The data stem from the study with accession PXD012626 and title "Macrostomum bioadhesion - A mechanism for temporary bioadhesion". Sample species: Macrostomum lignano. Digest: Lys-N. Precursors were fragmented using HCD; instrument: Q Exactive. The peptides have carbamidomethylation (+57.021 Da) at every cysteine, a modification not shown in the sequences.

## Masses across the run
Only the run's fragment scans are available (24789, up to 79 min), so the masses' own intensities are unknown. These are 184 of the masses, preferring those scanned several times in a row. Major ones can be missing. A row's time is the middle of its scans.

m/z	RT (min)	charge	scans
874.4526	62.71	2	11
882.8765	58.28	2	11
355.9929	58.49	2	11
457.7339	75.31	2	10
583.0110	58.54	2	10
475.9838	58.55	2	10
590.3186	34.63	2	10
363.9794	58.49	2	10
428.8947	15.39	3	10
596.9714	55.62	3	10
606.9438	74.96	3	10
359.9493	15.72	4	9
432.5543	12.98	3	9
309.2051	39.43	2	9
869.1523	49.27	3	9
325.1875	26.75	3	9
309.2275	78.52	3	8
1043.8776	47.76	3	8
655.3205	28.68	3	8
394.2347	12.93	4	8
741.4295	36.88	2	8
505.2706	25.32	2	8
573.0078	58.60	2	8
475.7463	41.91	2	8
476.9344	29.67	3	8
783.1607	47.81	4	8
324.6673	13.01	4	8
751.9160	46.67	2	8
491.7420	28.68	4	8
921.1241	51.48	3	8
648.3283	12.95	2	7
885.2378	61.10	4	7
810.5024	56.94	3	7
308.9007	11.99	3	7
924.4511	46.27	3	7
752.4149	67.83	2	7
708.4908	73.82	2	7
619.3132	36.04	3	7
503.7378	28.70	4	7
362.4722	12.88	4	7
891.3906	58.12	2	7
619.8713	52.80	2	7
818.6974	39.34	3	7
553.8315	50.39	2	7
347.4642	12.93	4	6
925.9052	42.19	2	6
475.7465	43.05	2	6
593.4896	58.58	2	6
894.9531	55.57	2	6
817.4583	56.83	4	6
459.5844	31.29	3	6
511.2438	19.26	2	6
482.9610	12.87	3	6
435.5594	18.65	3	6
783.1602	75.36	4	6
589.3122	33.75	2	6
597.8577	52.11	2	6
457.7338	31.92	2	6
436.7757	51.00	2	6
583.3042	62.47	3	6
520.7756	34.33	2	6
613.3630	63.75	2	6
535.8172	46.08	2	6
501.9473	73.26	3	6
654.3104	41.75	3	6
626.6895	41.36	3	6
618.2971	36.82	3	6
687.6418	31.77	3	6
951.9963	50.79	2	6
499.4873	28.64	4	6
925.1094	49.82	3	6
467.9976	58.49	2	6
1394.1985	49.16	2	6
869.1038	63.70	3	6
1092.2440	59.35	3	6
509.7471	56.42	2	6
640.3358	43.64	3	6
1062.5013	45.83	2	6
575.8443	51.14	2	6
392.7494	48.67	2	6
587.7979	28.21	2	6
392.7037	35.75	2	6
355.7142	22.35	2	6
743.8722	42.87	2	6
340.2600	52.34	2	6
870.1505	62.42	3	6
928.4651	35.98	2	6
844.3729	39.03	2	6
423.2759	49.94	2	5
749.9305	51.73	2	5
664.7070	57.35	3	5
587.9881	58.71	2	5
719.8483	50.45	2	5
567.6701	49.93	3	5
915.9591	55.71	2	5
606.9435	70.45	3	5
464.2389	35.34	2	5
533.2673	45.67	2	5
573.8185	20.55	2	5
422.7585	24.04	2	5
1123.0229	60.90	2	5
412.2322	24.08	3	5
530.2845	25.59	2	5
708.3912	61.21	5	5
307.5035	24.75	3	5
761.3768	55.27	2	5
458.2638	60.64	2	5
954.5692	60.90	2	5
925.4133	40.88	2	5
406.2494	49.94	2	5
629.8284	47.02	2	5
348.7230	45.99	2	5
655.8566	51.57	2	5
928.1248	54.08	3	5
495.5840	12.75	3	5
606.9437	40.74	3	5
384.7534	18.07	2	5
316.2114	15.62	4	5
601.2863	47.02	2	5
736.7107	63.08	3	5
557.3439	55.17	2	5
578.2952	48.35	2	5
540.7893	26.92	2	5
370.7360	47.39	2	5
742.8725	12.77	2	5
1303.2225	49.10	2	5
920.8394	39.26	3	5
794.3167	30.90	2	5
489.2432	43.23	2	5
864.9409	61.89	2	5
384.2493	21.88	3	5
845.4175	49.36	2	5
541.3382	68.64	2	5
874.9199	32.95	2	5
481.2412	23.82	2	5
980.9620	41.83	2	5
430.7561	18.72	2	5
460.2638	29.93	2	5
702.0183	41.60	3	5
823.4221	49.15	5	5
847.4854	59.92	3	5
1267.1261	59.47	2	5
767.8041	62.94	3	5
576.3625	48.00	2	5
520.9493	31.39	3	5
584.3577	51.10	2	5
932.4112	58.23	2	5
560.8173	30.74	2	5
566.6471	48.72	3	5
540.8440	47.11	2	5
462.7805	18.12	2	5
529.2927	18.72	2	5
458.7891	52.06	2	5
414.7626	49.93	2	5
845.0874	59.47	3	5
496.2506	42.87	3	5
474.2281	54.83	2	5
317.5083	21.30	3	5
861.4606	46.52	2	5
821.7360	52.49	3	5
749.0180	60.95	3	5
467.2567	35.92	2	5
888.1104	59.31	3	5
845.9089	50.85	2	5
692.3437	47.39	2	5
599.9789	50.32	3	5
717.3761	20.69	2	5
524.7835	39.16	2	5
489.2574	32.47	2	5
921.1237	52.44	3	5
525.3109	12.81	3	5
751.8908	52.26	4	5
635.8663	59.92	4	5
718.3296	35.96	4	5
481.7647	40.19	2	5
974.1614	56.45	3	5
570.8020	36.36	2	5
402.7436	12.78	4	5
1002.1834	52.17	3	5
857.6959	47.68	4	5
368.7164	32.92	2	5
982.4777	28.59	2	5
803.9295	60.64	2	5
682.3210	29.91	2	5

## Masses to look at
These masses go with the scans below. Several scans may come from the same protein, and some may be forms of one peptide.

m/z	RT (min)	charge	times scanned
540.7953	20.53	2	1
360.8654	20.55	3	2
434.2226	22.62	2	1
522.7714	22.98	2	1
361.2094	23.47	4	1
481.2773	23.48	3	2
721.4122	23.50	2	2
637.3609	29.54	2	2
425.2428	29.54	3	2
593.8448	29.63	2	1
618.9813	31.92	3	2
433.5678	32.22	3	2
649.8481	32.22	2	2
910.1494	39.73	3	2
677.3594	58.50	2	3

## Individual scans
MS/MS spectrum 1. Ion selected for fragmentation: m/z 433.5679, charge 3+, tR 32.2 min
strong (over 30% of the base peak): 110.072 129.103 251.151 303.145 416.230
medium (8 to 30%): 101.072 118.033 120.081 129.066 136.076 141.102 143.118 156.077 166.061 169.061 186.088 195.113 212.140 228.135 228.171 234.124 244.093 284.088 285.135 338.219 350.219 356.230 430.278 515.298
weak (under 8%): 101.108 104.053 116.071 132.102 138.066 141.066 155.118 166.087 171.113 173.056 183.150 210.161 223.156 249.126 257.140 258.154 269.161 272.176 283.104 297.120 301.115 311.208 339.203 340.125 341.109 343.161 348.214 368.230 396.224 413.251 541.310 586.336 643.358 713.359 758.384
Interpreted peaks: 303.145 y2; 110.072 H immonium; 251.151 internal IH; 416.230 y3; 120.081 F immonium; 350.219 internal VIH; 515.298 y4; 285.135 y2-H2O; 356.230 b3; 101.072 Q immonium; 186.088 internal QG; 129.066 internal GA; 338.219 b3-H2O; 228.171 b2; 143.118 internal AV-CO; 228.135 internal VQ; 244.093 internal QD; 413.251 b4; 223.156 internal IH-CO; 713.359 b7; 173.056 internal DG; 166.087 y1; 586.336 y5; 301.115 internal GQD; 643.358 y6; 339.203 b3-NH3; 343.161 internal DGAV; 210.161 b2-H2O; 541.310 b5; 258.154 y4++; 396.224 b4-NH3; 171.113 internal AV; 101.108 a1; 758.384 y7
Shortlist: {"KVQGQDGAVIHF": "99%"}
From: Small ubiquitin-related modifier (BOX15_Mlig002796g1, A0A267EYF5)

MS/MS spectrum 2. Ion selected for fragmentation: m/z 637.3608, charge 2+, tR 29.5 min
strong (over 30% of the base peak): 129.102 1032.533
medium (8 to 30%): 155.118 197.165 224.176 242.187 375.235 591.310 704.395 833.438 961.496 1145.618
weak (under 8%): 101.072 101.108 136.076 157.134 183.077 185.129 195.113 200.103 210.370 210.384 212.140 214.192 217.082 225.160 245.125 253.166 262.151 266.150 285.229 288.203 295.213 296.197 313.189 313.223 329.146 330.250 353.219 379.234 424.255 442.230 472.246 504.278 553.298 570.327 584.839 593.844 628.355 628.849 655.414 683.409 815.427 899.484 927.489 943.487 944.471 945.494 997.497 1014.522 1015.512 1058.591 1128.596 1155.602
Interpreted peaks: 1032.533 y9; 1145.618 y10; 833.438 y7; 375.235 y3; 961.496 y8; 704.395 y6; 591.310 y5; 242.187 b2; 224.176 b2-H2O; 101.108 a1; 628.849 precursor-NH3++; 313.223 b3; 329.146 internal AQE; 200.103 internal AQ; 295.213 b3-H2O; 225.160 b2-NH3; 944.471 y8-NH3; 504.278 y4; 899.484 b8; 214.192 a2; 584.839 b10++; 424.255 b4-NH3; 442.230 internal LAQE; 262.151 y2; 101.072 Q immonium; 628.355 precursor-H2O++; 683.409 b6; 472.246 y8-H2O++; 285.229 a3; 245.125 y2-NH3; 570.327 b5; 296.197 b3-NH3; 815.427 y7-H2O; 185.129 internal LA; 943.487 y8-H2O; 1015.512 y9-NH3; 553.298 b5-NH3; 313.189 internal LAQ; 1128.596 y10-NH3; 1014.522 y9-H2O; 655.414 a6; 217.082 internal SE; 157.134 internal LA-CO
Shortlist: {"KLAQEISELRS": "99%"}
From: Troponin T (BOX15_Mlig023512g1, A0A267FH39)

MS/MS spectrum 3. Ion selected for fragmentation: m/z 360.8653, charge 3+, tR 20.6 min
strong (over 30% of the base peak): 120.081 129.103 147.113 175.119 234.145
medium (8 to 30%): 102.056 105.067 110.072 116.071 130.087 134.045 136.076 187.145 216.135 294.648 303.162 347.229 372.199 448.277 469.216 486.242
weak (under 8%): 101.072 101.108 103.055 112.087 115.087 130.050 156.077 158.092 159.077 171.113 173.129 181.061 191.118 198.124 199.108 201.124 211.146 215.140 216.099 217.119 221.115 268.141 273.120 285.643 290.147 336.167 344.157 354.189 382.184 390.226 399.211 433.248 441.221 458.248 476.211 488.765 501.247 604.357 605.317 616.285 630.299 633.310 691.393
Interpreted peaks: 120.081 F immonium; 234.145 y2; 129.103 y1-H2O; 147.113 y1; 130.087 y1-NH3; 486.242 b4; 216.135 y2-H2O; 347.229 y3; 187.145 internal TI-CO; 448.277 y4; 372.199 b3; 469.216 b4-NH3; 605.317 a5; 112.087 R-NH3 immonium; 458.248 a4; 216.099 b2; 633.310 b5; 215.140 internal TI; 488.765 y8-NH3++; 101.108 K immonium; 201.124 internal IS; 433.248 y7++; 173.129 internal IS-CO; 101.072 Q immonium; 399.211 internal QRN; 217.119 y2-NH3; 354.189 b3-H2O; 616.285 b5-NH3
Shortlist: {"SQRNFTISK": "99%"}
From: Troponin T (BOX15_Mlig023512g1, A0A267FH39)

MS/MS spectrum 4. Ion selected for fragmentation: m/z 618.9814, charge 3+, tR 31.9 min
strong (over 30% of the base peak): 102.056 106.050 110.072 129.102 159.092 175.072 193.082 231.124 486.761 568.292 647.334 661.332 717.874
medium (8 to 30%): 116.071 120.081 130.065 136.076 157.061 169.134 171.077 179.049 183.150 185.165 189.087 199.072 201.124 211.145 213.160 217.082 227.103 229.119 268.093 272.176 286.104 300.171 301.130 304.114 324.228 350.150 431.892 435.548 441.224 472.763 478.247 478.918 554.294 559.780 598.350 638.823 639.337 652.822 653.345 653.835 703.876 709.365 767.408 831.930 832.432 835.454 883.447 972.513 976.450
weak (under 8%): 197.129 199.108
Interpreted peaks: 106.050 y1; 193.082 y2; 717.874 b12++; 661.332 b11++; 568.292 b10++; 110.072 H immonium; 175.072 y2-H2O; 159.092 W immonium; 486.761 b9++; 102.056 E immonium; 767.408 b13++; 136.076 Y immonium; 229.119 internal VE; 199.072 internal ES-H2O; 350.150 internal YW; 217.082 internal ES; 201.124 internal VE-CO; 185.165 internal LV-CO; 709.365 b12-NH3++; 832.432 b14++ isotope; 304.114 y3-H2O; 301.130 internal HY; 559.780 b10-NH3++; 652.822 b11-NH3++; 972.513 b9; 831.930 b14++; 478.247 b9-NH3++; 300.171 internal WL; 835.454 b8; 272.176 internal WL-CO; 189.087 internal ES-CO; 213.160 internal LV
Shortlist: {"KAGGDRHLHYWLVESS": "99%"}
From: Carboxypeptidase (A0A1I8H396)

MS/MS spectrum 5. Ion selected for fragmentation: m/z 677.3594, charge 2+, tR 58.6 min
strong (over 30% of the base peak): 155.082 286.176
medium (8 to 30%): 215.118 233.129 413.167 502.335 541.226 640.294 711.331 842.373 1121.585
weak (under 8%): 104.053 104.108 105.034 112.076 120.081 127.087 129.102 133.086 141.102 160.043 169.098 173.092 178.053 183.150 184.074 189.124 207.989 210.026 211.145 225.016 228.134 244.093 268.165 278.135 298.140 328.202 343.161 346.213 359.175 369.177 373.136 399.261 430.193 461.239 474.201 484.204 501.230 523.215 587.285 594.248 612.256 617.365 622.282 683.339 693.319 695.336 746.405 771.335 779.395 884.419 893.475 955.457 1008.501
Interpreted peaks: 286.176 y3; 842.373 b8; 711.331 b7; 413.167 internal PAED; 541.226 internal PAEDQ; 640.294 internal PAEDQV; 399.261 y4; 298.140 internal PAE; 955.457 b9; 189.124 y2; 169.098 b2; 343.161 internal DQV; 104.053 M immonium; 268.165 y3-H2O; 683.339 a7; 369.177 b4; 484.204 b5; 474.201 internal DQVM; 594.248 b6-H2O; 141.102 a2; 373.136 internal EDQ; 359.175 internal QVM; 693.319 b7-H2O
Shortlist: {"APAEDQVMILPGL": "99%"}
From: Carboxypeptidase (A0A1I8H396)

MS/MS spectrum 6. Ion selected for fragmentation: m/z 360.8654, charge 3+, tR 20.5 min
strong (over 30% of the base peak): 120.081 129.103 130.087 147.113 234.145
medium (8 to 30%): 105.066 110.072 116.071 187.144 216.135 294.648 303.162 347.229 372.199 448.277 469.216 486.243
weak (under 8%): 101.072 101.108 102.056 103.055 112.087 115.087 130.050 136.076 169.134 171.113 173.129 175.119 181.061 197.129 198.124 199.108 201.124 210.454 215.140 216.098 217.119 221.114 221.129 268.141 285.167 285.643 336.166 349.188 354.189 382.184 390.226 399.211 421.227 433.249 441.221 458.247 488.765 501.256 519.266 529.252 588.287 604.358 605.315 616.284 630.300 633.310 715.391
The same precursor as scan 3 and at about the same time. Recurring here: that scan's b3, b4, b5, y1, y2, y3, y4 and y7++.
Interpreted peaks: 120.081 F immonium; 234.145 y2; 129.103 y1-H2O; 147.113 y1; 130.087 y1-NH3; 486.243 b4; 347.229 y3; 216.135 y2-H2O; 187.144 internal TI-CO; 448.277 y4; 372.199 b3; 469.216 b4-NH3; 458.247 a4; 216.098 b2; 605.315 a5; 215.140 internal TI; 112.087 R-NH3 immonium; 633.310 b5; 433.249 y7++; 173.129 internal IS-CO; 488.765 y8-NH3++; 201.124 internal IS; 217.119 y2-NH3; 399.211 internal QRN; 101.072 Q immonium; 354.189 b3-H2O; 101.108 K immonium; 519.266 internal RNFT; 616.284 b5-NH3; 285.167 internal QR; 197.129 internal TI-H2O
Shortlist: {"SQRNFTISK": "99%"}
From: Troponin T (BOX15_Mlig023512g1, A0A267FH39)

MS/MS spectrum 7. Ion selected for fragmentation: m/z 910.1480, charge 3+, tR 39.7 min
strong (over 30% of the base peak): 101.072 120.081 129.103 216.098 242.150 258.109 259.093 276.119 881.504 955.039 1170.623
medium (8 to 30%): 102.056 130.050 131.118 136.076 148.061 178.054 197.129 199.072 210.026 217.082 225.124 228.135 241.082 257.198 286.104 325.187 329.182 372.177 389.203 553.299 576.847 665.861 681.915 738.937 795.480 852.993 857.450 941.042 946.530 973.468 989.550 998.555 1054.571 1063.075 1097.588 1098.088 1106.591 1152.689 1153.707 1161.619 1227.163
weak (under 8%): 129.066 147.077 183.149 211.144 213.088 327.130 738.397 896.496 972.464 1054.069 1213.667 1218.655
Interpreted peaks: 258.109 y2-H2O; 259.093 y2-NH3; 276.119 y2; 242.150 internal QL; 129.103 b2++; 120.081 F immonium; 955.039 b17++; 881.504 b16++; 1170.623 b21++; 101.072 Q immonium; 216.098 internal SQ; 576.847 b10++; 852.993 b15++; 1063.075 b19++; 738.937 b13++; 795.480 b14++; 1227.163 b22++; 217.082 internal SE; 1152.689 b10; 389.203 y3; 1098.088 b20-NH3++; 102.056 E immonium; 1106.591 b20++; 998.555 b18++; 372.177 y3-NH3; 325.187 internal VQP; 199.072 internal SE-H2O; 130.050 y1-H2O; 989.550 b18-H2O++; 1054.571 b19-NH3++; 681.915 b12++; 148.061 y1; 1161.619 b21-H2O++; 946.530 b17-NH3++; 1097.588 b20-H2O++; 257.198 b2; 553.299 internal PLNID; 228.135 internal VQ; 329.182 internal SQL; 1218.655 b22-NH3++; 183.149 internal PL-CO; 1054.069 b19-H2O++; 211.144 internal PL
Shortlist: {"KKAALEQRVQPLNIDGFSESQLQE": "99%"}
From: Troponin T (BOX15_Mlig023512g1, A0A267FH39)

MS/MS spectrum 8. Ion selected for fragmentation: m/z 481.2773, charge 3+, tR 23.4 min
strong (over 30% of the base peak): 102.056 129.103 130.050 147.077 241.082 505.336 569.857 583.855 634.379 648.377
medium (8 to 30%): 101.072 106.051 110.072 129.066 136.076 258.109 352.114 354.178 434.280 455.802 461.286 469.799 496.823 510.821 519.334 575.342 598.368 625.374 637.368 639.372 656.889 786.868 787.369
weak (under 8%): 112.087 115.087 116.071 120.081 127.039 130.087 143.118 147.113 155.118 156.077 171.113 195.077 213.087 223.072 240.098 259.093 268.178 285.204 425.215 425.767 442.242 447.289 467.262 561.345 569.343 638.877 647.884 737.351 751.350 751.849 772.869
Interpreted peaks: 583.855 b10++; 130.050 y1-NH3; 648.377 b11++; 147.077 y1; 102.056 E immonium; 519.334 b9++; 434.280 b7++; 469.799 b8++; 575.342 b10-NH3++; 639.372 b11-H2O++; 101.072 Q immonium; 258.109 y2-H2O; 461.286 b8-NH3++; 598.368 b5; 510.821 b9-NH3++; 129.066 y1-H2O; 425.767 b7-NH3++; 268.178 b2-NH3; 171.113 internal AV; 259.093 y2-NH3; 143.118 internal AV-CO; 285.204 b2; 112.087 R-NH3 immonium
Shortlist: {"KRLAELRAVEEQ": "99%"}
From: Troponin T (BOX15_Mlig023512g1, A0A267FH39)

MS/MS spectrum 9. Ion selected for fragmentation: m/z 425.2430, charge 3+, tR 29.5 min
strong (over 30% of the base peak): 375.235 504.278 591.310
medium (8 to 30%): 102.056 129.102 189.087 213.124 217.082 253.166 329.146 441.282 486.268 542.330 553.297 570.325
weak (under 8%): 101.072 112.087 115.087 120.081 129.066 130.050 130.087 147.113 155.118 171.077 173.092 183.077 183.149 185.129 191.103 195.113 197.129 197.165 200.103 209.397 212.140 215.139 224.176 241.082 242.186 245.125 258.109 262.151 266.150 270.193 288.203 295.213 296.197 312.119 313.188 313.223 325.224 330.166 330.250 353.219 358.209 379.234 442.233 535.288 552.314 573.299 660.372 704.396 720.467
The same neutral mass as scan 2, in a different charge state and at about the same time. Shared peaks include scan 2's b2, b3, b5, y2, y3, y4, y5 and y6.
Interpreted peaks: 591.310 y5; 375.235 y3; 504.278 y4; 570.325 b5; 102.056 E immonium; 329.146 internal AQE; 217.082 internal SE; 553.297 b5-NH3; 486.268 y4-H2O; 189.087 internal SE-CO; 542.330 a5; 441.282 b4; 200.103 internal AQ; 552.314 b5-H2O; 245.125 y2-NH3; 313.223 b3; 704.396 y6; 262.151 y2; 258.109 internal QE; 573.299 y5-H2O; 212.140 b4-H2O++; 358.209 y3-NH3; 442.233 internal LAQE; 242.186 b2; 101.072 Q immonium; 185.129 internal LA; 295.213 b3-H2O; 270.193 internal LR; 224.176 b2-H2O; 330.166 internal EIS; 296.197 b3-NH3; 313.188 internal LAQ; 112.087 R-NH3 immonium
Shortlist: {"KLAQEISELRS": "99%"}
From: Troponin T (BOX15_Mlig023512g1, A0A267FH39)

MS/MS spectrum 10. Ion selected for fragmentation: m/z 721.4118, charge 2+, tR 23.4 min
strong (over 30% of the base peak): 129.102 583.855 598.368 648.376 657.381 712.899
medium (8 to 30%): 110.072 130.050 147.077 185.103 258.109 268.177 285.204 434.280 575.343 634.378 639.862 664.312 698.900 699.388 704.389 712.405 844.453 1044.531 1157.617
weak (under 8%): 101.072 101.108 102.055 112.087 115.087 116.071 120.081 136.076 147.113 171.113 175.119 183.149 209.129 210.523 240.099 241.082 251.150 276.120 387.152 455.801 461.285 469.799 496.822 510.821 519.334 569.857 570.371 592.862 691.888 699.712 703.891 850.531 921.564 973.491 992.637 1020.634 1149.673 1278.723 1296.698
The same neutral mass as scan 8, in a different charge state and at about the same time. Shared peaks include scan 8's b2, b5, b7++, b8++, b9++, b10++, b11++ and y1.
Interpreted peaks: 712.899 precursor-NH3++; 648.376 b11++; 583.855 b10++; 598.368 b5; 1157.617 y10; 844.453 y7; 147.077 y1; 268.177 b2-NH3; 285.204 b2; 258.109 y2-H2O; 434.280 b7++; 712.405 precursor-H2O++; 1044.531 y9; 130.050 y1-NH3; 639.862 b11-NH3++; 575.343 b10-NH3++; 1020.634 b9-NH3; 461.285 b8-NH3++; 1149.673 b10-NH3; 102.055 E immonium; 101.072 Q immonium; 570.371 a5; 519.334 b9++; 921.564 b8-NH3; 510.821 b9-NH3++; 276.120 y2; 387.152 y3-H2O; 850.531 b7-NH3; 1296.698 y11-NH3; 112.087 R-NH3 immonium; 469.799 b8++; 1278.723 b11-NH3; 171.113 internal AV; 101.108 a1; 973.491 y8
Shortlist: {"KRLAELRAVEEQ": "99%"}
From: Troponin T (BOX15_Mlig023512g1, A0A267FH39)

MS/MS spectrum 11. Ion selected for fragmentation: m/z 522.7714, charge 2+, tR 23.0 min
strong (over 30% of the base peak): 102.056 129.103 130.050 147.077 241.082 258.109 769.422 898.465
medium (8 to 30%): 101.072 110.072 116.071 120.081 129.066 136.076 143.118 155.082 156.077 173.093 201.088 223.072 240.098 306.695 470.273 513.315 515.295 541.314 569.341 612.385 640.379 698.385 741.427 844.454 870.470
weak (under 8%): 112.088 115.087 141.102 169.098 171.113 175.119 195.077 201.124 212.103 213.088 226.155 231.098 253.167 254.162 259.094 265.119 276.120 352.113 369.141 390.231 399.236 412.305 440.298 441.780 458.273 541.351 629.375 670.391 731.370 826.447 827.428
Compared with scan 10, this peptide measures about 397.28 Da lighter. The peaks in common include scan 10's y1, y2 and y7. Moved by the same mass: that scan's b5 to 201.088 (b2 here).
Interpreted peaks: 147.077 y1; 130.050 y1-NH3; 769.422 b7; 102.056 E immonium; 898.465 b8; 258.109 y2-H2O; 173.093 a2; 870.470 a8; 640.379 b6; 612.385 a6; 201.088 b2; 741.427 a7; 101.072 Q immonium; 470.273 b4; 844.454 y7; 513.315 a5; 541.314 b5; 129.066 y1-H2O; 143.118 internal AV-CO; 399.236 internal ELR; 259.094 y2-NH3; 171.113 internal AV; 112.088 R-NH3 immonium; 731.370 y6; 827.428 y7-NH3; 276.120 y2; 440.298 internal LRAV; 826.447 y7-H2O
Shortlist: {"AELRAVEEQ": "99%"}
From: Troponin T (BOX15_Mlig023512g1, A0A267FH39)

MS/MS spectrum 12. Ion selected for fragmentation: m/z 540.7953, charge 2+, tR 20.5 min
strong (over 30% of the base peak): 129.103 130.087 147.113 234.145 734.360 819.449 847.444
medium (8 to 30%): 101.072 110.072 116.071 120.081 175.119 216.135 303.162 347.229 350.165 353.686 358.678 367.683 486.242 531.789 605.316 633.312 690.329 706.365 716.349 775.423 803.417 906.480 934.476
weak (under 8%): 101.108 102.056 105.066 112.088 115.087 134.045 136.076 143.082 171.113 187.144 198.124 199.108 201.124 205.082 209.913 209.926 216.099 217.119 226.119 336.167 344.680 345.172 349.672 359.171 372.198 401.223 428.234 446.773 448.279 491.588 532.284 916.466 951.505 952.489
The same neutral mass as scan 6, in a different charge state and at about the same time. Recurring here: that scan's b2, b3, b4, b5, y1, y2, y3 and y4.
Interpreted peaks: 234.145 y2; 129.103 y1-H2O; 734.360 b6; 819.449 a7; 147.113 y1; 130.087 y1-NH3; 847.444 b7; 216.135 y2-H2O; 716.349 b6-H2O; 120.081 F immonium; 934.476 b8; 633.312 b5; 358.678 b6-H2O++; 706.365 a6; 906.480 a8; 367.683 b6++; 347.229 y3; 486.242 b4; 531.789 precursor-H2O++; 605.316 a5; 101.072 Q immonium; 372.198 b3; 216.099 b2; 916.466 b8-H2O; 217.119 y2-NH3; 112.088 R-NH3 immonium; 101.108 K immonium; 201.124 internal IS; 448.279 y4; 359.171 b6-NH3++; 532.284 precursor-NH3++
Shortlist: {"SQRNFTISK": "99%"}
From: Troponin T (BOX15_Mlig023512g1, A0A267FH39)

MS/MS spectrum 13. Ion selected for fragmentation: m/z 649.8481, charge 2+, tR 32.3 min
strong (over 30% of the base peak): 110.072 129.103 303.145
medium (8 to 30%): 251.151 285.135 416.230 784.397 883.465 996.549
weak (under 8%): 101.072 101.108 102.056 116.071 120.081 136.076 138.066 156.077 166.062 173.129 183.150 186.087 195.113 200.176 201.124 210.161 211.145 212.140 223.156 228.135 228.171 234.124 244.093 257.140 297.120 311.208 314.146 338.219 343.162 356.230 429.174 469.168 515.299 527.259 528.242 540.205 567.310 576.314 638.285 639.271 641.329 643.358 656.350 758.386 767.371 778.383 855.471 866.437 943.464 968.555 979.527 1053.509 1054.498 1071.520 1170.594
The same neutral mass as scan 1, in a different charge state and at about the same time. Shared peaks include that scan's b2, b3, y2, y3, y4, y6 and y7.
Interpreted peaks: 110.072 H immonium; 303.145 y2; 996.549 b10; 883.465 b9; 285.135 y2-H2O; 416.230 y3; 784.397 b8; 251.151 internal IH; 120.081 F immonium; 1054.498 y10-NH3; 943.464 y9; 643.358 y6; 338.219 b3-H2O; 228.135 internal VQ; 228.171 b2; 101.108 a1; 101.072 Q immonium; 1170.594 y11; 356.230 b3; 210.161 b2-H2O; 515.299 y4; 343.162 internal DGAV; 758.386 y7; 429.174 internal QGQD; 979.527 b10-NH3; 855.471 a9; 244.093 internal QD; 968.555 a10; 641.329 precursor-NH3++; 527.259 y10-H2O++; 223.156 internal IH-CO; 866.437 b9-NH3; 186.087 internal QG; 1053.509 y10-H2O; 767.371 b8-NH3; 567.310 b11++; 1071.520 y10; 314.146 internal QGQ; 211.145 b2-NH3; 200.176 a2
Shortlist: {"KVQGQDGAVIHF": "99%"}
From: Small ubiquitin-related modifier (BOX15_Mlig002796g1, A0A267EYF5)

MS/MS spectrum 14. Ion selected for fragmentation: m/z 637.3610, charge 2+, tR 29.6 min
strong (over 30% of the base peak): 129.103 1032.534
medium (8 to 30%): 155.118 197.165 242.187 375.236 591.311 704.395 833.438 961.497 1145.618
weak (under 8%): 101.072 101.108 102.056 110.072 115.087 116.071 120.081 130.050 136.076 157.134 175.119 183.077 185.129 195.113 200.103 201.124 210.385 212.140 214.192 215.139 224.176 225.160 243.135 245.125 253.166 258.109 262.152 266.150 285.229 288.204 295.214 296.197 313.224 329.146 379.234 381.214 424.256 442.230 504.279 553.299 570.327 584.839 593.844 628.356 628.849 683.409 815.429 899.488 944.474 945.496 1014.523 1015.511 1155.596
The same neutral mass as scan 9, at another charge and at about the same time. Shared peaks include scan 9's b2, b3, b5, y2, y3, y4, y5 and y6.
Interpreted peaks: 1032.534 y9; 1145.618 y10; 833.438 y7; 375.236 y3; 961.497 y8; 704.395 y6; 591.311 y5; 242.187 b2; 224.176 b2-H2O; 101.108 a1; 313.224 b3; 200.103 internal AQ; 628.849 precursor-NH3++; 295.214 b3-H2O; 225.160 b2-NH3; 329.146 internal AQE; 944.474 y8-NH3; 504.279 y4; 101.072 Q immonium; 424.256 b4-NH3; 214.192 a2; 102.056 E immonium; 185.129 internal LA; 899.488 b8; 584.839 b10++; 442.230 internal LAQE; 243.135 internal EI; 262.152 y2; 258.109 internal QE; 245.125 y2-NH3; 215.139 internal EI-CO; 570.327 b5; 296.197 b3-NH3; 285.229 a3; 683.409 b6; 1014.523 y9-H2O; 628.356 precursor-H2O++; 157.134 internal LA-CO; 201.124 internal IS; 815.429 y7-H2O; 1015.511 y9-NH3; 553.299 b5-NH3
Shortlist: {"KLAQEISELRS": "99%"}
From: Troponin T (BOX15_Mlig023512g1, A0A267FH39)

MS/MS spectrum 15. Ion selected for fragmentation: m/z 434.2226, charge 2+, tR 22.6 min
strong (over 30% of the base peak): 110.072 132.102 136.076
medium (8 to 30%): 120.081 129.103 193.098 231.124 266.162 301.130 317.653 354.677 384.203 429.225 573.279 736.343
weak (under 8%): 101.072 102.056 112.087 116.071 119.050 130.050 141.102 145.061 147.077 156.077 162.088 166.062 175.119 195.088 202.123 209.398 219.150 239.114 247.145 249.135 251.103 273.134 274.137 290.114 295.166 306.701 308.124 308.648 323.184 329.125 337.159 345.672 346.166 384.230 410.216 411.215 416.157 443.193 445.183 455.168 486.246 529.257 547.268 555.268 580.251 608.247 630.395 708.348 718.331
Interpreted peaks: 136.076 Y immonium; 132.102 y1; 110.072 H immonium; 573.279 b5; 266.162 b2; 736.343 b6; 301.130 internal HY; 429.225 b3; 295.166 y2; 411.215 b3-H2O; 555.268 b5-H2O; 308.124 internal YSG; 708.348 a6; 718.331 b6-H2O; 445.183 internal HYSG; 251.103 internal YS; 145.061 internal SG; 249.135 b2-NH3; 273.134 internal HY-CO; 290.114 internal YSG-H2O
Shortlist: {"KHYSGYL": "98%"}
From: Carboxypeptidase (A0A1I8H396)

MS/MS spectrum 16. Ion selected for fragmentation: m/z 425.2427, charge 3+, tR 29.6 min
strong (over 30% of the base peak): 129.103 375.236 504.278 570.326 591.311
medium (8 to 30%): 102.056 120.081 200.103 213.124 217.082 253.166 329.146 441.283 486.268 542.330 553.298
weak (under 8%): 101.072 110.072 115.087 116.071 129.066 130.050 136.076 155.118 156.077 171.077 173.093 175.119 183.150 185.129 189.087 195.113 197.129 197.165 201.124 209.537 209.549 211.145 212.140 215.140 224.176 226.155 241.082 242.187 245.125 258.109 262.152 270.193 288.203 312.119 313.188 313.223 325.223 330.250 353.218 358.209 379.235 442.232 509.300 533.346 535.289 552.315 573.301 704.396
The same neutral mass as scan 2, in a different charge state and at about the same time. The peaks in common include that scan's b2, b3, b5, y2, y3, y4, y5 and y6.
Interpreted peaks: 591.311 y5; 375.236 y3; 570.326 b5; 504.278 y4; 102.056 E immonium; 329.146 internal AQE; 217.082 internal SE; 553.298 b5-NH3; 486.268 y4-H2O; 441.283 b4; 200.103 internal AQ; 542.330 a5; 552.315 b5-H2O; 189.087 internal SE-CO; 258.109 internal QE; 245.125 y2-NH3; 704.396 y6; 313.223 b3; 212.140 b4-H2O++; 262.152 y2; 101.072 Q immonium; 358.209 y3-NH3; 185.129 internal LA; 242.187 b2; 442.232 internal LAQE; 313.188 internal LAQ; 270.193 internal LR; 201.124 internal IS; 224.176 b2-H2O
Shortlist: {"KLAQEISELRS": "99%"}
From: Troponin T (BOX15_Mlig023512g1, A0A267FH39)

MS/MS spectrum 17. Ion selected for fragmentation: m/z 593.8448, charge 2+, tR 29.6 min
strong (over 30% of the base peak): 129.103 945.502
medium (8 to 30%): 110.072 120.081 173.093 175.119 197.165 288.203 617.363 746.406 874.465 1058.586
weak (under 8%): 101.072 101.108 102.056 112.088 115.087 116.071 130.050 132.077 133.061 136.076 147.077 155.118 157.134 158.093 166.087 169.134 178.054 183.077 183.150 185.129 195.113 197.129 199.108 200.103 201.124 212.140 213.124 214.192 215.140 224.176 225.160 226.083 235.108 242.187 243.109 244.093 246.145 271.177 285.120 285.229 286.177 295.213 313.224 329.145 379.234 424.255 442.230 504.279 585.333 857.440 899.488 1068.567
Compared with scan 16, the neutral mass is about 87.03 Da lighter. Shared peaks include scan 16's b2 and b3. Moved by the same mass: that scan's y2 to 175.119 (y1 here), y3 to 288.203 (y2 here), y5 to 504.279 (y4 here), y6 to 617.363 (y5 here).
Interpreted peaks: 945.502 y8; 288.203 y2; 1058.586 y9; 175.119 y1; 874.465 y7; 746.406 y6; 617.363 y5; 504.279 y4; 101.108 a1; 101.072 Q immonium; 242.187 b2; 224.176 b2-H2O; 200.103 internal AQ; 185.129 internal LA; 102.056 E immonium; 225.160 b2-NH3; 157.134 internal LA-CO; 585.333 precursor-NH3++; 857.440 y7-NH3; 313.224 b3; 329.145 internal AQE; 295.213 b3-H2O; 201.124 internal IS; 214.192 a2; 271.177 y2-NH3; 158.093 y1-NH3; 285.229 a3; 424.255 b4-NH3; 442.230 internal LAQE; 899.488 b8; 112.088 R-NH3 immonium
Shortlist: {"KLAQEISELR": "99%"}
From: Troponin T (BOX15_Mlig023512g1, A0A267FH39)

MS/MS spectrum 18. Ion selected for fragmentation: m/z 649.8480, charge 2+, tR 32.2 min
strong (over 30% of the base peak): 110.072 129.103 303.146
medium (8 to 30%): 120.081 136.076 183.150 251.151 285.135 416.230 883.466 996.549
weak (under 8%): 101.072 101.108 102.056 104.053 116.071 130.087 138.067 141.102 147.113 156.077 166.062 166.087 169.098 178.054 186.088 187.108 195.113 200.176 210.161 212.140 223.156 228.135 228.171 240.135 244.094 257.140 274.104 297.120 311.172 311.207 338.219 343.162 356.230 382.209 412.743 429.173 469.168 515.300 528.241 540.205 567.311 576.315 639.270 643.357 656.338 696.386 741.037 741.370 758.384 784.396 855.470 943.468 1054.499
Same precursor as scan 13 and at about the same time. Shared peaks include that scan's b10, b11++, y2, y3, y4, y6, y7 and y9.
Interpreted peaks: 110.072 H immonium; 303.146 y2; 996.549 b10; 883.466 b9; 285.135 y2-H2O; 251.151 internal IH; 416.230 y3; 120.081 F immonium; 784.396 b8; 101.108 a1; 228.135 internal VQ; 943.468 y9; 643.357 y6; 1054.499 y10-NH3; 338.219 b3-H2O; 228.171 b2; 101.072 Q immonium; 356.230 b3; 210.161 b2-H2O; 223.156 internal IH-CO; 186.088 internal QG; 429.173 internal QGQD; 855.470 a9; 656.338 b6; 758.384 y7; 244.094 internal QD; 343.162 internal DGAV; 166.087 y1; 200.176 a2; 567.311 b11++; 515.300 y4
Shortlist: {"KVQGQDGAVIHF": "99%"}
From: Small ubiquitin-related modifier (BOX15_Mlig002796g1, A0A267EYF5)

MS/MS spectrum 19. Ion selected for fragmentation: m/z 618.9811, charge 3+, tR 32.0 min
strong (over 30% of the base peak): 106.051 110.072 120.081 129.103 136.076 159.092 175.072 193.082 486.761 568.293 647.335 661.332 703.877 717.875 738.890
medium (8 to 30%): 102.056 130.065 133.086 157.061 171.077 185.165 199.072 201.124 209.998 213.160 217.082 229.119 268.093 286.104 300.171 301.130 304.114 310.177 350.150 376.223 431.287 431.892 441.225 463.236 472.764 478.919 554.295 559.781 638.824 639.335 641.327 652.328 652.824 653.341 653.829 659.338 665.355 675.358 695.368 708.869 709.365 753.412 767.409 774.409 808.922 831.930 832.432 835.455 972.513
Same precursor as scan 4 and at about the same time. Recurring here: that scan's b9++, b10++, b11++, b12++, b13++, b14++, y1 and y2.
Interpreted peaks: 717.875 b12++; 661.332 b11++; 568.293 b10++; 193.082 y2; 106.051 y1; 136.076 Y immonium; 175.072 y2-H2O; 110.072 H immonium; 486.761 b9++; 159.092 W immonium; 102.056 E immonium; 767.409 b13++; 229.119 internal VE; 199.072 internal ES-H2O; 709.365 b12-NH3++; 832.432 b14++ isotope; 350.150 internal YW; 201.124 internal VE-CO; 831.930 b14++; 559.781 b10-NH3++; 652.824 b11-NH3++; 972.513 b9; 217.082 internal ES; 835.455 b8; 301.130 internal HY; 708.869 b12-H2O++; 185.165 internal LV-CO; 304.114 y3-H2O; 652.328 b11-H2O++; 300.171 internal WL; 213.160 internal LV; 463.236 internal YWL
Shortlist: {"KAGGDRHLHYWLVESS": "99%"}
From: Carboxypeptidase (A0A1I8H396)

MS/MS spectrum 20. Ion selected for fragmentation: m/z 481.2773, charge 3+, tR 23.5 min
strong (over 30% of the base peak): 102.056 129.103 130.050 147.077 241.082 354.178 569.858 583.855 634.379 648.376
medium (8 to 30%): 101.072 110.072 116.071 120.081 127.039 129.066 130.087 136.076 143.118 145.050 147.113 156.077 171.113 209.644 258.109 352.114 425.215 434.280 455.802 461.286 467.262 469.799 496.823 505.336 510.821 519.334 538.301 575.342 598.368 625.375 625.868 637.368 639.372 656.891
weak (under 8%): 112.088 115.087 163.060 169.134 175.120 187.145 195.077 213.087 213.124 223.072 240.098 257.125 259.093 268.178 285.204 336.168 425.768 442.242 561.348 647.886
Same precursor as scan 8 and at about the same time. The peaks in common include scan 8's b2, b5, b7++, b8++, b9++, b10++, b11++ and y1.
Interpreted peaks: 583.855 b10++; 130.050 y1-NH3; 648.376 b11++; 147.077 y1; 102.056 E immonium; 519.334 b9++; 101.072 Q immonium; 434.280 b7++; 469.799 b8++; 461.286 b8-NH3++; 575.342 b10-NH3++; 510.821 b9-NH3++; 258.109 y2-H2O; 639.372 b11-H2O++; 598.368 b5; 129.066 y1-H2O; 268.178 b2-NH3; 425.768 b7-NH3++; 259.093 y2-NH3; 112.088 R-NH3 immonium; 285.204 b2
Shortlist: {"KRLAELRAVEEQ": "99%"}
From: Troponin T (BOX15_Mlig023512g1, A0A267FH39)

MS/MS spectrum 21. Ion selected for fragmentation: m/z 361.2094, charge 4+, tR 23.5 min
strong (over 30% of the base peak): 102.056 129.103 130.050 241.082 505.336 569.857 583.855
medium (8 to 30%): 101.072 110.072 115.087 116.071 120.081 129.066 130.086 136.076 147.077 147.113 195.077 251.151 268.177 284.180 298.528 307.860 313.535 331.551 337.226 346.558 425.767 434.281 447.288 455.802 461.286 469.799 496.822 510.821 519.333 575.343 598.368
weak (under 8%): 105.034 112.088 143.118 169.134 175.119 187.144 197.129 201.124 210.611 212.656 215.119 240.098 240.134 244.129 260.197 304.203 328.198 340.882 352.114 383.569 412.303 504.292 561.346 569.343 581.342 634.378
Same neutral mass as scan 10, in a different charge state and at about the same time. The peaks in common include that scan's b5, b7++, b8++, b9++, b10++ and y1.
Interpreted peaks: 130.050 y1-NH3; 102.056 E immonium; 583.855 b10++; 519.333 b9++; 461.286 b8-NH3++; 425.767 b7-NH3++; 469.799 b8++; 434.281 b7++; 510.821 b9-NH3++; 346.558 b9+++; 147.077 y1; 129.066 y1-H2O; 101.072 Q immonium; 575.343 b10-NH3++; 598.368 b5; 268.177 b2-NH3; 313.535 b8+++; 112.088 R-NH3 immonium; 581.342 b5-NH3
Shortlist: {"KRLAELRAVEEQ": "99%"}
From: Troponin T (BOX15_Mlig023512g1, A0A267FH39)

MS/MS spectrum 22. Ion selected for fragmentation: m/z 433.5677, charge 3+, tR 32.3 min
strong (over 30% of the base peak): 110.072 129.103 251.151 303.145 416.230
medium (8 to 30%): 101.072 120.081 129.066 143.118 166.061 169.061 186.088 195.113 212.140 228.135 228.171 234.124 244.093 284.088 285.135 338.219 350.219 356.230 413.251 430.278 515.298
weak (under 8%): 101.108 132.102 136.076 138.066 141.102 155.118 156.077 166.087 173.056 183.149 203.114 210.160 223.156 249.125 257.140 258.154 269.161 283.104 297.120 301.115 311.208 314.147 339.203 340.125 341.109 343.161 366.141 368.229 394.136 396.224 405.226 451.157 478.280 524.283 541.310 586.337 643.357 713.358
Same neutral mass as scan 18, at another charge and at about the same time. The peaks in common include that scan's b2, b3, y1, y2, y3, y4 and y6.
Interpreted peaks: 303.145 y2; 110.072 H immonium; 251.151 internal IH; 416.230 y3; 120.081 F immonium; 515.298 y4; 350.219 internal VIH; 285.135 y2-H2O; 356.230 b3; 101.072 Q immonium; 186.088 internal QG; 338.219 b3-H2O; 129.066 internal GA; 244.093 internal QD; 228.135 internal VQ; 413.251 b4; 228.171 b2; 223.156 internal IH-CO; 586.337 y5; 713.358 b7; 173.056 internal DG; 541.310 b5; 301.115 internal GQD; 643.357 y6; 258.154 y4++; 210.160 b2-H2O; 396.224 b4-NH3; 343.161 internal DGAV; 166.087 y1; 339.203 b3-NH3; 524.283 b5-NH3; 101.108 a1; 314.147 internal QGQ
Shortlist: {"KVQGQDGAVIHF": "99%"}
From: Small ubiquitin-related modifier (BOX15_Mlig002796g1, A0A267EYF5)

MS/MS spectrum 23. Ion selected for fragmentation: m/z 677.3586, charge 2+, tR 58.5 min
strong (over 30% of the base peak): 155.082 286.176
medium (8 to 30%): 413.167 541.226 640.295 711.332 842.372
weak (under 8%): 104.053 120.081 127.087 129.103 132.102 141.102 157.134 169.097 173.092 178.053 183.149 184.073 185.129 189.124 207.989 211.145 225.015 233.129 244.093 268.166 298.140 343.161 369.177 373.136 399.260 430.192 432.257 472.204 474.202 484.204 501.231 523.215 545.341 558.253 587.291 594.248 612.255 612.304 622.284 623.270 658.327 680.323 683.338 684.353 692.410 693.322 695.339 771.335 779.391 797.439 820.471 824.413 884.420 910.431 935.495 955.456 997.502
Same precursor as scan 5 and at about the same time. Recurring here: that scan's b4, b5, b7, b8, b9, y2, y3 and y4.
Interpreted peaks: 286.176 y3; 155.082 internal PG; 711.332 b7; 413.167 internal PAED; 842.372 b8; 640.295 internal PAEDQV; 541.226 internal PAEDQ; 399.260 y4; 298.140 internal PAE; 955.456 b9; 127.087 internal PG-CO; 189.124 y2; 104.053 M immonium; 343.161 internal DQV; 244.093 internal DQ; 268.166 y3-H2O; 484.204 b5; 183.149 internal LP-CO; 683.338 a7; 211.145 internal LP; 169.097 b2; 474.202 internal DQVM; 369.177 b4; 594.248 b6-H2O; 693.322 b7-H2O; 132.102 y1; 141.102 a2; 373.136 internal EDQ; 472.204 internal EDQV
Shortlist: {"APAEDQVMILPGL": "99%"}
From: Carboxypeptidase (A0A1I8H396)

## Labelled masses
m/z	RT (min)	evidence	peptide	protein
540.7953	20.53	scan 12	SQRNFTISK	Troponin T (A0A267FH39)
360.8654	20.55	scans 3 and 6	SQRNFTISK	Troponin T (A0A267FH39)
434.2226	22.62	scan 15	KHYSGYL	Carboxypeptidase (A0A1I8H396)
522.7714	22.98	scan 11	AELRAVEEQ	Troponin T (A0A267FH39)
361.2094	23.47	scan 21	KRLAELRAVEEQ	Troponin T (A0A267FH39)
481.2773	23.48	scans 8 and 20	KRLAELRAVEEQ	Troponin T (A0A267FH39)
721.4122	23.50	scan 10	KRLAELRAVEEQ	Troponin T (A0A267FH39)
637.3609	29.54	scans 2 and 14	KLAQEISELRS	Troponin T (A0A267FH39)
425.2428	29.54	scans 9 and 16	KLAQEISELRS	Troponin T (A0A267FH39)
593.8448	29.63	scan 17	KLAQEISELR	Troponin T (A0A267FH39)
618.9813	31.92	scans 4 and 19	KAGGDRHLHYWLVESS	Carboxypeptidase (A0A1I8H396)
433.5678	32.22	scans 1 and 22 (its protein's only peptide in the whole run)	KVQGQDGAVIHF	Small ubiquitin-related modifier (A0A267EYF5) (rests on one peptide)
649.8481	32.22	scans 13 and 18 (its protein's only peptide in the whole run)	KVQGQDGAVIHF	Small ubiquitin-related modifier (A0A267EYF5) (rests on one peptide)
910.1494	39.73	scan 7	KKAALEQRVQPLNIDGFSESQLQE	Troponin T (A0A267FH39)
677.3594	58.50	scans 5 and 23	APAEDQVMILPGL	Carboxypeptidase (A0A1I8H396)

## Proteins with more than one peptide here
- Scans 2, 3, 6, 7, 8, 9, 10, 11, 12, 14, 16, 17, 20 and 21: 6 peptides of Troponin T (BOX15_Mlig023512g1, A0A267FH39). These scans cover residues 92-102, 116-127, 166-174 and 201-224 of its 362 residues.
- Scans 4, 5, 15, 19 and 23: 3 peptides of Carboxypeptidase (A0A1I8H396). These scans cover residues 24-36 and 43-65 of its 508 residues.